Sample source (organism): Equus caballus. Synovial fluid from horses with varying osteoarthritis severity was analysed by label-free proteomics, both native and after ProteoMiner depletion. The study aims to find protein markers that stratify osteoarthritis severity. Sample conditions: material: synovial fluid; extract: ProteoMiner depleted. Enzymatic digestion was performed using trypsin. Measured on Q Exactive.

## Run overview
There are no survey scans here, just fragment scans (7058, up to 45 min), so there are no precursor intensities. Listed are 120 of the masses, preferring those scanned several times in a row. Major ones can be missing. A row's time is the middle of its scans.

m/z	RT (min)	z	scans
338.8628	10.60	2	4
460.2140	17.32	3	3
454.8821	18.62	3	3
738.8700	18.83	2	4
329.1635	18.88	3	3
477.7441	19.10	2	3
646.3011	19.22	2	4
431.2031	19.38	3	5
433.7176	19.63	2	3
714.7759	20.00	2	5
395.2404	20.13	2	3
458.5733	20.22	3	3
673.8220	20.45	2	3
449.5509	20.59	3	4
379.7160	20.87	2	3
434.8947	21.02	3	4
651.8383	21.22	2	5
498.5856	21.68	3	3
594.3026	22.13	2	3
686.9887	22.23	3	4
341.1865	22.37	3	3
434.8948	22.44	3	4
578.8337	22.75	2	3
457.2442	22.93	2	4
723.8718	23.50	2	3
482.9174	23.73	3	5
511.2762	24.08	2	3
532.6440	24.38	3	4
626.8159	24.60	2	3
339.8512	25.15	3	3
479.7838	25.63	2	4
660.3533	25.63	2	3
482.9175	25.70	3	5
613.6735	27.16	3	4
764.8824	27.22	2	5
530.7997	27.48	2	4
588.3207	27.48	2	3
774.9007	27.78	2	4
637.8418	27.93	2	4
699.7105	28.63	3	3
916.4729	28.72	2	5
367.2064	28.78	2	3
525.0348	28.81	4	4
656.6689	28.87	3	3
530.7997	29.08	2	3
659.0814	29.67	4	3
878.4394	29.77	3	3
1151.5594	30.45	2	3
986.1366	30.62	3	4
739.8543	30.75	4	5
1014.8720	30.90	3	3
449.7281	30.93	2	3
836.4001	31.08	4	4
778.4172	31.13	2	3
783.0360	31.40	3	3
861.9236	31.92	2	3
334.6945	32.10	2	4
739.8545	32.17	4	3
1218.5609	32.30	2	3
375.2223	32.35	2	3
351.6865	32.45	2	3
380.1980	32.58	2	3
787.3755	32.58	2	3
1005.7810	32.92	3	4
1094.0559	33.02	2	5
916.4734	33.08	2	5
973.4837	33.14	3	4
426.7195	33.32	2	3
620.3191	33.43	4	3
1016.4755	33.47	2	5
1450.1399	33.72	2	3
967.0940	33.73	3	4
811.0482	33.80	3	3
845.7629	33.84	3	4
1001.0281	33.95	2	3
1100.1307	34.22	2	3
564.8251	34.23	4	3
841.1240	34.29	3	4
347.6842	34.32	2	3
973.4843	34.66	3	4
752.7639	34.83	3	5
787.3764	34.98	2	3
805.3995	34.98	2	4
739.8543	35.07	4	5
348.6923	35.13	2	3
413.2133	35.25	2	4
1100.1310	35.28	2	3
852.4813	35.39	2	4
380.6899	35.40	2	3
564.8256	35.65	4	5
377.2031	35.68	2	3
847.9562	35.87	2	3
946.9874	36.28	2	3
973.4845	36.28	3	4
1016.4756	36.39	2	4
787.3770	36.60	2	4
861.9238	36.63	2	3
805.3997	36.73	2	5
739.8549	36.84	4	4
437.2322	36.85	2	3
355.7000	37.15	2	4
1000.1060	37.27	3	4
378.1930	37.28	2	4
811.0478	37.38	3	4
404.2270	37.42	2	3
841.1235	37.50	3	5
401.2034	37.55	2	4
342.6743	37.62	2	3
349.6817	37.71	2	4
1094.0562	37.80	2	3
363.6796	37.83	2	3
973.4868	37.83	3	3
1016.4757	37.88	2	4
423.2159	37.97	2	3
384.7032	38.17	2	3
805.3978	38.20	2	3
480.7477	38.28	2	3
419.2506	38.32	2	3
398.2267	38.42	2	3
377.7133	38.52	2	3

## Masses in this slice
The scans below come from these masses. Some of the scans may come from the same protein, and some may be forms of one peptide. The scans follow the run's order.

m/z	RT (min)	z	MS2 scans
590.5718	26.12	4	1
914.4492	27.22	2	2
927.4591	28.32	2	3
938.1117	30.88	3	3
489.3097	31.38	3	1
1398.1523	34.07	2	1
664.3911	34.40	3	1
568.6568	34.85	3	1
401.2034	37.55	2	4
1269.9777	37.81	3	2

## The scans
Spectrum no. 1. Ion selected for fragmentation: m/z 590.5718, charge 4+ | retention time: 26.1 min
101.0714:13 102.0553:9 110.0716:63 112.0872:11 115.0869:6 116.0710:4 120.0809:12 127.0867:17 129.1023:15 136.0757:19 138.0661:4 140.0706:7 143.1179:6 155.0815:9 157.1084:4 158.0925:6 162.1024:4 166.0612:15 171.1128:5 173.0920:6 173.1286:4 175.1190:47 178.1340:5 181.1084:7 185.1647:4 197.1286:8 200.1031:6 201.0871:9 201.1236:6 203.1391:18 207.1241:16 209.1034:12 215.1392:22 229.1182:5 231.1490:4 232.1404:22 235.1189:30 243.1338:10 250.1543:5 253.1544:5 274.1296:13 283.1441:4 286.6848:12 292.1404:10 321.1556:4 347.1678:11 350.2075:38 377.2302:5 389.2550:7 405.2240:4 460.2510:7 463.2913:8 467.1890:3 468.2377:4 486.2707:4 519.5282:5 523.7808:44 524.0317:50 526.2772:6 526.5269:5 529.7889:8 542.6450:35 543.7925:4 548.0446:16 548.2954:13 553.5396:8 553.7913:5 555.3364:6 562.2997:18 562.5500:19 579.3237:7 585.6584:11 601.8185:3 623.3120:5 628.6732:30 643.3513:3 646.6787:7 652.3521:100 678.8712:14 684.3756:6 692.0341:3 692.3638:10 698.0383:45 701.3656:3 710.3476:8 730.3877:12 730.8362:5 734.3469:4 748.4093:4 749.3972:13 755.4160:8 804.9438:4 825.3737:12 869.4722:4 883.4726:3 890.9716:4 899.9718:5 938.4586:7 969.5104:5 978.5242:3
Assignment: LGPHAEELRAQVSAQAEQLRR
Estimated confidence: high, 99%
Assignments: 101.07 Imm-Q, 102.06 Imm-E, 110.07 Imm-H, 112.09 Imm-R-NH3, 143.12 a2, 157.11 y1-H2O, 158.09 y1-NH3, 171.11 b2, 175.12 y1, 250.15 b3-H2O, 286.68 y4 2+, 292.14 internal-GPH, 377.23 a4, 405.22 b4, 467.19 internal-HAEE, 486.27 y8 2+, 523.78 y18 4+, 524.03 y18 4+ isotope, 529.79 y9 2+, 542.65 y14 3+, 548.04 y19 4+, 548.30 y19 4+ isotope, 555.34 y4-NH3, 562.30 y20 4+, 562.55 y20 4+ isotope, 579.32 y10 2+, 585.66 y15 3+, 601.82 b11 2+, 628.67 y16 3+, 643.35 y11 2+, 652.35 y17 3+, 678.87 y12 2+, 684.38 y5-NH3, 698.04 y18 3+, 730.39 b14 2+, 734.35 b7, 748.41 y13-NH3 2+, 749.40 y20 3+, 755.42 y6-NH3, 804.94 y14-NH3 2+, 869.47 y15-NH3 2+, 883.47 y7-NH3, 969.51 y17-NH3 2+
Further peaks fit a co-eluting peptide: ELLDSYIDGR, 2+, precursor 590.80. Ions: 232.14 y2, 243.13 b2, 347.17 y3, 460.25 y4, 623.31 y5, 710.35 y6, 825.37 y7, 938.46 y8

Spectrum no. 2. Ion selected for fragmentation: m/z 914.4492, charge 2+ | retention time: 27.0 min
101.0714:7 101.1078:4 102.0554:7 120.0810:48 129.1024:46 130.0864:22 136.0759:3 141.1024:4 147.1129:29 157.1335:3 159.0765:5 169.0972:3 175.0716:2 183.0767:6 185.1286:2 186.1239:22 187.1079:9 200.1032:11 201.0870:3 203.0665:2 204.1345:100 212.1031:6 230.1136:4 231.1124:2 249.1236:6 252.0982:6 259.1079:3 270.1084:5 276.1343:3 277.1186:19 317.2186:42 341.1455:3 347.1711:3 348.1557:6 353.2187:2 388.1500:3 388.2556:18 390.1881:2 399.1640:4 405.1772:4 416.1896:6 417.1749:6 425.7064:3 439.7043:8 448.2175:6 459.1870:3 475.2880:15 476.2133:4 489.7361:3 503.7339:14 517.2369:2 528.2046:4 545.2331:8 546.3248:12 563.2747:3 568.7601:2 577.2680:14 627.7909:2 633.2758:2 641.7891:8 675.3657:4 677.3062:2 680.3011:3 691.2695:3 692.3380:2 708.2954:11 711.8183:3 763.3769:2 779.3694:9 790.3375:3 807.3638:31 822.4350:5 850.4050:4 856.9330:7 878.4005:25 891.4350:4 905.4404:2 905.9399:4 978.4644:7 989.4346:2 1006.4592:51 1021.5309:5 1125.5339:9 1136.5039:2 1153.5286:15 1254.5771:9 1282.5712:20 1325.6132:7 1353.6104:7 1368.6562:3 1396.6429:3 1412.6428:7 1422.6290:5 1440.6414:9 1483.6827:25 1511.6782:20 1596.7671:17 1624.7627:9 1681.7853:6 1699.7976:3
Assignment: DSGREYVAQFEASALGK
Estimated confidence: high, 99%
Assignments: 101.07 Imm-Q, 101.11 Imm-K, 102.06 Imm-E, 120.08 Imm-F, 129.10 y1-H2O, 130.09 y1-NH3, 136.08 Imm-Y, 147.11 y1, 157.13 internal-AL-CO, 159.08 internal-AS, 175.07 a2, 183.08 internal-EA-H2O, 185.13 internal-AL, 186.12 y2-H2O, 187.11 y2-NH3, 200.10 internal-AQ, 201.09 internal-EA, 203.07 b2, 204.13 y2, 212.10 internal-ASA-H2O, 230.11 internal-ASA, 249.12 internal-FE-CO, 259.11 internal-FE-H2O, 276.13 internal-QF, 277.12 internal-FE, 317.22 y3, 347.17 internal-AQF, 348.16 internal-FEA, 388.26 y4, 399.16 b4-NH3, 405.18 internal-QFE, 416.19 b4, 439.70 b8 2+, 475.29 y5, 476.21 internal-AQFE, 503.73 b9 2+, 517.24 a5, 528.20 b5-NH3, 545.23 b5, 546.32 y6, 568.76 b10-NH3 2+, 577.27 b10 2+, 633.28 b11-NH3 2+, 641.79 b11 2+, 675.37 y7, 677.31 b12 2+, 680.30 a6, 691.27 b6-NH3, 708.30 b6, 711.82 b13-H2O 2+, 779.37 a7, 790.34 b7-NH3, 807.36 b7, 822.44 y8, 850.41 a8, 856.93 y16 2+, 878.40 b8, 905.44 prec-H2O 2+, 905.94 prec-NH3 2+, 978.46 a9, 989.43 b9-NH3, 1006.46 b9, 1021.53 y10, 1125.53 a10, 1136.50 b10-NH3, 1153.53 b10, 1254.58 a11, 1282.57 b11, 1325.61 a12, 1353.61 b12, 1412.64 a13, 1422.63 b13-H2O, 1440.64 b13, 1483.68 a14, 1511.68 b14, 1596.77 a15, 1624.76 b15, 1681.79 b16

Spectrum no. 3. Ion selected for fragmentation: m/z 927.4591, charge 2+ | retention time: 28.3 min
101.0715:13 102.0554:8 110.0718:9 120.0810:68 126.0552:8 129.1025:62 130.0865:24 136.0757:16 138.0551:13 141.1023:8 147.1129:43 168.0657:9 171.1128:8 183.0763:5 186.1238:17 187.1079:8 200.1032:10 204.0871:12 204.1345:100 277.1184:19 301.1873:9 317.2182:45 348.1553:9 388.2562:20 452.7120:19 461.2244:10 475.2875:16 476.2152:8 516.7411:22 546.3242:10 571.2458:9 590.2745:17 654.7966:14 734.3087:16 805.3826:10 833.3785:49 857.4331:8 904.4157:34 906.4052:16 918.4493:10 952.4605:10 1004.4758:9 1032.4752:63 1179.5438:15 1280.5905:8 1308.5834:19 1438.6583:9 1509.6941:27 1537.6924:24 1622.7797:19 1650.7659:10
Assignment: [Delta:H(2)C(2)]-DSGREYVAQFEASALGK
Estimated confidence: very low, 25%
Assignments: 101.07 Imm-Q, 102.06 Imm-E, 120.08 Imm-F, 129.10 y1-H2O, 130.09 y1-NH3, 136.08 Imm-Y, 147.11 y1, 171.11 internal-VA, 186.12 y2-H2O, 187.11 y2-NH3, 200.10 internal-AQ, 204.13 y2, 277.12 internal-FE, 317.22 y3, 348.16 internal-FEA, 388.26 y4, 452.71 b8 2+, 475.29 y5, 476.22 internal-AQFE, 516.74 b9 2+, 546.32 y6, 571.25 b5, 590.27 b10 2+, 654.80 b11 2+, 734.31 b6, 805.38 a7, 833.38 b7, 904.42 b8, 918.45 prec-H2O 2+, 1004.48 a9, 1032.48 b9, 1179.54 b10, 1280.59 a11, 1308.58 b11, 1509.69 a14, 1537.69 b14, 1622.78 a15, 1650.77 b15

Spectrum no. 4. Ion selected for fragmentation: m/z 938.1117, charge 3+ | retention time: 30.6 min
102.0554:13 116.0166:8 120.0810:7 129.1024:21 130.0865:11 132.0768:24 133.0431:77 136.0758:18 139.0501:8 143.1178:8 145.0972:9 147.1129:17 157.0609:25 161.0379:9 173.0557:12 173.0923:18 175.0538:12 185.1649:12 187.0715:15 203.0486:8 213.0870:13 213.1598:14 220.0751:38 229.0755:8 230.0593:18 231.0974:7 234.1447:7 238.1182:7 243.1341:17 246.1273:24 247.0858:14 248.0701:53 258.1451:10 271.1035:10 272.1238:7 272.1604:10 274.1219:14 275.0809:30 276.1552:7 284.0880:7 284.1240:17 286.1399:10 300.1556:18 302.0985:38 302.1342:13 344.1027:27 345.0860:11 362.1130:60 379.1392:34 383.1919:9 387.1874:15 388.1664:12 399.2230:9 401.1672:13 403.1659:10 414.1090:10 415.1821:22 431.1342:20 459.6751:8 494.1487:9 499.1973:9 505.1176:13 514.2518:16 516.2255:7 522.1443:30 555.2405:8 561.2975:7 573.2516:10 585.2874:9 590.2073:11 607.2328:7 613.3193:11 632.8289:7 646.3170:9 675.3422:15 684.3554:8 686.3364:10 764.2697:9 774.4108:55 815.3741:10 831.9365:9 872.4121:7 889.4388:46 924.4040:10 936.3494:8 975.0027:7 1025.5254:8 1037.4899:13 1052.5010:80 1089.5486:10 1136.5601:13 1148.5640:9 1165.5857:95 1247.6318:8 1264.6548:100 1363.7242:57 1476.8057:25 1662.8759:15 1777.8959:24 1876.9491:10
Assignment: C[Carbamidomethyl]SNC[Carbamidomethyl]LETAVDGELVVLYDVNREEK
Estimated confidence: high, 99%
Assignments: 102.06 Imm-E, 129.10 y1-H2O, 130.09 y1-NH3, 133.04 a1, 136.08 Imm-Y, 145.10 internal-TA-CO, 147.11 y1, 173.06 internal-DG, 173.09 internal-TA, 185.16 internal-LV-CO, 187.07 internal-GE, 213.09 internal-ET-H2O, 213.16 internal-LV, 220.08 a2, 230.06 b2-H2O, 231.10 internal-ET, 243.13 internal-LE, 246.13 internal-C[Carbamidomethyl]L-CO, 247.09 internal-NC[Carbamidomethyl]-CO, 248.07 b2, 258.15 y2-H2O, 272.12 internal-VDG, 272.16 internal-TAV, 274.12 internal-C[Carbamidomethyl]L, 275.08 internal-NC[Carbamidomethyl], 276.16 y2, 284.09 internal-DGE-H2O, 284.12 internal-ETA-H2O, 286.14 internal-AVD, 300.16 internal-GEL, 302.10 internal-DGE, 302.13 internal-ETA, 344.10 b3-H2O, 345.09 b3-NH3, 362.11 b3, 387.19 y3-H2O, 388.17 internal-NC[Carbamidomethyl]L, 399.22 internal-GELV, 401.17 internal-VDGE, 403.17 internal-C[Carbamidomethyl]LE, 415.18 internal-DGEL, 494.15 a4, 505.12 b4-NH3, 522.14 b4, 561.30 y4, 632.83 y10 2+, 675.34 y5, 764.27 b6, 774.41 y6, 831.94 y14 2+, 872.41 y7-NH3, 889.44 y7, 936.35 b8, 1052.50 y8, 1089.55 y19 2+, 1148.56 y9-NH3, 1165.59 y9, 1247.63 y10-NH3, 1264.65 y10, 1363.72 y11, 1476.81 y12, 1662.88 y14, 1777.90 y15, 1876.95 y16

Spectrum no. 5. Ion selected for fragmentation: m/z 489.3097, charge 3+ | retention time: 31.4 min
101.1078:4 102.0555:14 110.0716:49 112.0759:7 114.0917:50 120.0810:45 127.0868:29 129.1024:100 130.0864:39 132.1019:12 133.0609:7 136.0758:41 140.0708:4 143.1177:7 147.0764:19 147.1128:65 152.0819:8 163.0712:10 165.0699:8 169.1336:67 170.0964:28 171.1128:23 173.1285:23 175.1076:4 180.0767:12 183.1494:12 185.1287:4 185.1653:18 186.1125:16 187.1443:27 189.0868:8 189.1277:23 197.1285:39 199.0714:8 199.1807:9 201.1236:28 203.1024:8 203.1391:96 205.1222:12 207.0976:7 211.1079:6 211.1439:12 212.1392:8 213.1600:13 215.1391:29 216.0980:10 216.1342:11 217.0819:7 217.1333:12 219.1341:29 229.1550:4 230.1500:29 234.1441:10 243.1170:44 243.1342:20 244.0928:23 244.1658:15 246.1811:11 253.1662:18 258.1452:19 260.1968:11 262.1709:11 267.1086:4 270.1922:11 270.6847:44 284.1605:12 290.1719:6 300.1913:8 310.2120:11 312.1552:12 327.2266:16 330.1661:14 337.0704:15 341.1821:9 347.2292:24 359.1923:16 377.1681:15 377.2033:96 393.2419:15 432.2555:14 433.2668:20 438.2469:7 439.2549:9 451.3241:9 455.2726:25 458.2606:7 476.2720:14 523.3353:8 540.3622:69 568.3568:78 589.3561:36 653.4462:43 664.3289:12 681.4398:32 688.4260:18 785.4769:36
Assignment: LRQGLLPVLESLK
Estimated confidence: high, 99%
Assignments: 101.11 Imm-K, 102.06 Imm-E, 127.09 b2-NH3 2+, 129.10 y1-H2O, 130.09 y1-NH3, 147.11 y1, 219.13 b4-H2O 2+, 253.17 b2-NH3, 260.20 y2, 270.19 b2, 310.21 internal-LPV, 312.16 internal-LES-H2O, 330.17 internal-LES, 347.23 y3, 393.24 y7 2+, 438.25 b4-NH3, 439.25 internal-PVLE, 455.27 b4, 458.26 y4-H2O, 476.27 y4, 540.36 a5, 568.36 b5, 589.36 y5, 653.45 a6, 681.44 b6, 688.43 y6, 785.48 y7

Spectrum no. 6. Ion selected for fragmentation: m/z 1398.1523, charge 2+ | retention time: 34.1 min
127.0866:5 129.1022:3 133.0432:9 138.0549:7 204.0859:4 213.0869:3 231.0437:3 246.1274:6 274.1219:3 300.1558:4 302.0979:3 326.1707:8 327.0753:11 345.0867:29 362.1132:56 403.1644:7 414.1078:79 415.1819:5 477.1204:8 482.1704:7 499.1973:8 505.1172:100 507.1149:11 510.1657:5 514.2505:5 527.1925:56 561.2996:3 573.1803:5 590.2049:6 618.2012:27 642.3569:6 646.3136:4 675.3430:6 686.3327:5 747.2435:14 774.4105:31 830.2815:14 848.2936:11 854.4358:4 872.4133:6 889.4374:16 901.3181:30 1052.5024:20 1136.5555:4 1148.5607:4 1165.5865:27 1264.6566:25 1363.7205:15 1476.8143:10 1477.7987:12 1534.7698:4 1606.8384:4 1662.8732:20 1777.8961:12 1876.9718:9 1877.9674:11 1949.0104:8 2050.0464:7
Compared with scan 4, the neutral mass is about 17.02 Da lighter. Recurring here: scan 4's y8, y9, y10, y11, y12, y14, y15 and y16. Shifted by that mass: that scan's b2 to 231.04, b3 to 345.09, b4 to 505.12, b6 to 747.24.
Assignment: C[Pyro-carbamidomethyl]SNC[Carbamidomethyl]LETAVDGELVVLYDVNREEK
Estimated confidence: medium, 75%
Assignments: 129.10 y1-H2O, 133.04 Imm-C(cam), 231.04 b2, 246.13 internal-C[Carbamidomethyl]L-CO, 274.12 internal-C[Carbamidomethyl]L, 300.16 internal-GEL, 302.10 internal-DGE, 327.08 b3-H2O, 345.09 b3, 362.11 internal-SNC[Carbamidomethyl], 403.16 internal-C[Carbamidomethyl]LE, 415.18 internal-DGEL, 477.12 a4, 505.12 b4, 561.30 y4, 590.20 a5, 618.20 b5, 675.34 y5, 747.24 b6, 774.41 y6, 830.28 b7-H2O, 848.29 b7, 872.41 y7-NH3, 889.44 y7, 901.32 b8-H2O, 1052.50 y8, 1148.56 y9-NH3, 1165.59 y9, 1264.66 y10, 1363.72 y11, 1476.81 y12, 1662.87 y14, 1777.90 y15, 1876.97 y16, 1877.97 y16 isotope

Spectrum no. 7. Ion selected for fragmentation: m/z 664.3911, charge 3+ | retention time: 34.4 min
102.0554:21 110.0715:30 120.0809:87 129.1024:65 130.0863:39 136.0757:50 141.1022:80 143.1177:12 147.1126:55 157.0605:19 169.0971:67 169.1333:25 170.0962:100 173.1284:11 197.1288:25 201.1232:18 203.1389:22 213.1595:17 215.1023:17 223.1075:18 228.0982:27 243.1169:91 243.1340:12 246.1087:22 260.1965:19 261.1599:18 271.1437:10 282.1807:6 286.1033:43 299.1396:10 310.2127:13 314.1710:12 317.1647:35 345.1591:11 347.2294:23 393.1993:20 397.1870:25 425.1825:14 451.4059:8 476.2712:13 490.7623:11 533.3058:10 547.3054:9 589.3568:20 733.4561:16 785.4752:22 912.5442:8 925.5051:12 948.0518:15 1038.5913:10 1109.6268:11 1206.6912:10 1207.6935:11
Compared with scan 5, the neutral mass is about 525.24 Da heavier. The peaks in common include scan 5's y1, y2, y3, y4, y5 and y7. Moved by the same mass: scan 5's b6 to 1206.69 (b11 here).
Assignment: PALEDLRQGLLPVLESLK
Estimated confidence: high, 99%
Assignments: 102.06 Imm-E, 129.10 y1-H2O, 130.09 y1-NH3, 141.10 a2, 147.11 y1, 169.10 b2, 260.20 y2, 282.18 b3, 310.21 internal-LPV, 314.17 internal-ALE, 347.23 y3, 476.27 y4, 490.76 b9 2+, 547.31 b10 2+, 589.36 y5, 733.46 y13 2+, 785.48 y7, 1206.69 b11, 1207.69 b11 isotope

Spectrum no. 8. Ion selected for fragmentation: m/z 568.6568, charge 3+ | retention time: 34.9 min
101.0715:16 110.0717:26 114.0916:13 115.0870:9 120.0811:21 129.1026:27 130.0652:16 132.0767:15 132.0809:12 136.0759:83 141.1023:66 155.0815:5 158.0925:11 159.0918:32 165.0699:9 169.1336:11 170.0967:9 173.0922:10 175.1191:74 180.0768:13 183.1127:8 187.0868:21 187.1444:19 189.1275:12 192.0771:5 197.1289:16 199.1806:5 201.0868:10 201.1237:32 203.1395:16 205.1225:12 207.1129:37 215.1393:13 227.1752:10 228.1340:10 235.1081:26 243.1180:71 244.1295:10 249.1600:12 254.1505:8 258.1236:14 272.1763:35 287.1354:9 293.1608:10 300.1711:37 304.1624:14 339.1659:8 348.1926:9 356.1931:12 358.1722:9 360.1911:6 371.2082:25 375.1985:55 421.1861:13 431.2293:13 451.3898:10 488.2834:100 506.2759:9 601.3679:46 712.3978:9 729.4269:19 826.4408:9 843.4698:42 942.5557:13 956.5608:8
Assignment: LWAYLTINQLLAER
Estimated confidence: high, 99%
Assignments: 101.07 Imm-Q, 136.08 Imm-Y, 158.09 y1-NH3, 159.09 Imm-W, 173.09 internal-AE-CO, 175.12 y1, 187.14 internal-LT-CO, 197.13 internal-LT-H2O, 199.18 internal-LL-CO, 201.09 internal-AE, 207.11 internal-AY-CO, 215.14 internal-LT, 227.18 internal-LL, 228.13 internal-IN, 235.11 internal-AY, 258.12 internal-WA, 272.18 a2, 287.14 y2-NH3, 300.17 b2, 304.16 y2, 348.19 internal-AYL, 356.19 internal-INQ, 358.17 y3-NH3, 371.21 b3, 375.20 y3, 421.19 internal-WAY, 488.28 y4, 601.37 y5, 712.40 y6-NH3, 729.43 y6, 826.44 y7-NH3, 843.47 y7, 956.56 y8

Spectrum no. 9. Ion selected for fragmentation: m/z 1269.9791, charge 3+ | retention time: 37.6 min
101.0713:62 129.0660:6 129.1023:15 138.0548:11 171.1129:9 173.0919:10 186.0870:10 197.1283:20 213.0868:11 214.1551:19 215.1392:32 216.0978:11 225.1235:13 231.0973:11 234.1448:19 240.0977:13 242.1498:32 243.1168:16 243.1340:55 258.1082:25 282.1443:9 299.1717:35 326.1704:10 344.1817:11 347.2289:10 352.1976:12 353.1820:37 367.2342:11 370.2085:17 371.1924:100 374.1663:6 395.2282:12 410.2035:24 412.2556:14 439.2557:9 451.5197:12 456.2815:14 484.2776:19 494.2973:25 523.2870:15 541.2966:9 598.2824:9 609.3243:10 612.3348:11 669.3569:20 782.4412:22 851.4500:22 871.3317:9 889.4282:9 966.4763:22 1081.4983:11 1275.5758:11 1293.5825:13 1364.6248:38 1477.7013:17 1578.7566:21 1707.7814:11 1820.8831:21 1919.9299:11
Assignment: unknown

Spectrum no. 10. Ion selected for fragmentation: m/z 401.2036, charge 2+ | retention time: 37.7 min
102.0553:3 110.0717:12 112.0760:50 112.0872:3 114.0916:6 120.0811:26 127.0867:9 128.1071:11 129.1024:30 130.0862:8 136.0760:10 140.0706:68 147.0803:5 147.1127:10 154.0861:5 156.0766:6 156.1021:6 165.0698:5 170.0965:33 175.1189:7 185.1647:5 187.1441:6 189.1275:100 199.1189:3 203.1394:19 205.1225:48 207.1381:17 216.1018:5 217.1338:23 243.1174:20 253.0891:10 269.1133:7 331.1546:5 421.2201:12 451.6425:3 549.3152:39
Assignment: unidentified

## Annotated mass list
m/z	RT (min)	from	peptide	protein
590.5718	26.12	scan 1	LGPHAEELRAQVSAQAEQLRR	APOA4
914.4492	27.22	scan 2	DSGREYVAQFEASALGK	APOA1
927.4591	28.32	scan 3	[Delta:H(2)C(2)]-DSGREYVAQFEASALGK (only a guess)	APOA1, if the peptide is right
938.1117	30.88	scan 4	C[Carbamidomethyl]SNC[Carbamidomethyl]LETAVDGELVVLYDVNREEK	ITIH2
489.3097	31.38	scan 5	LRQGLLPVLESLK	APOA1
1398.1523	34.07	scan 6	C[Pyro-carbamidomethyl]SNC[Carbamidomethyl]LETAVDGELVVLYDVNREEK (uncertain)	ITIH2, if the peptide is right
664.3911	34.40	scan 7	PALEDLRQGLLPVLESLK	APOA1
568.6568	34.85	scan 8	LWAYLTINQLLAER	ITIH2
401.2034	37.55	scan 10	unknown	-
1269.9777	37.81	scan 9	unknown	-

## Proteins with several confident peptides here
- Scans 2, 5 and 7: 3 peptides of Apolipoprotein A-I (APOA1, A0A9L0RR06). These scans cover residues 47-63 and 217-234 of its 251 residues. Scan 3 may belong here too.
- Scans 4 and 8: 2 peptides of Inter-alpha-trypsin inhibitor heavy chain 2 (ITIH2, F7DAF6). These scans cover residues 261-284 and 583-596 of its 946 residues. Scan 6 may belong here too.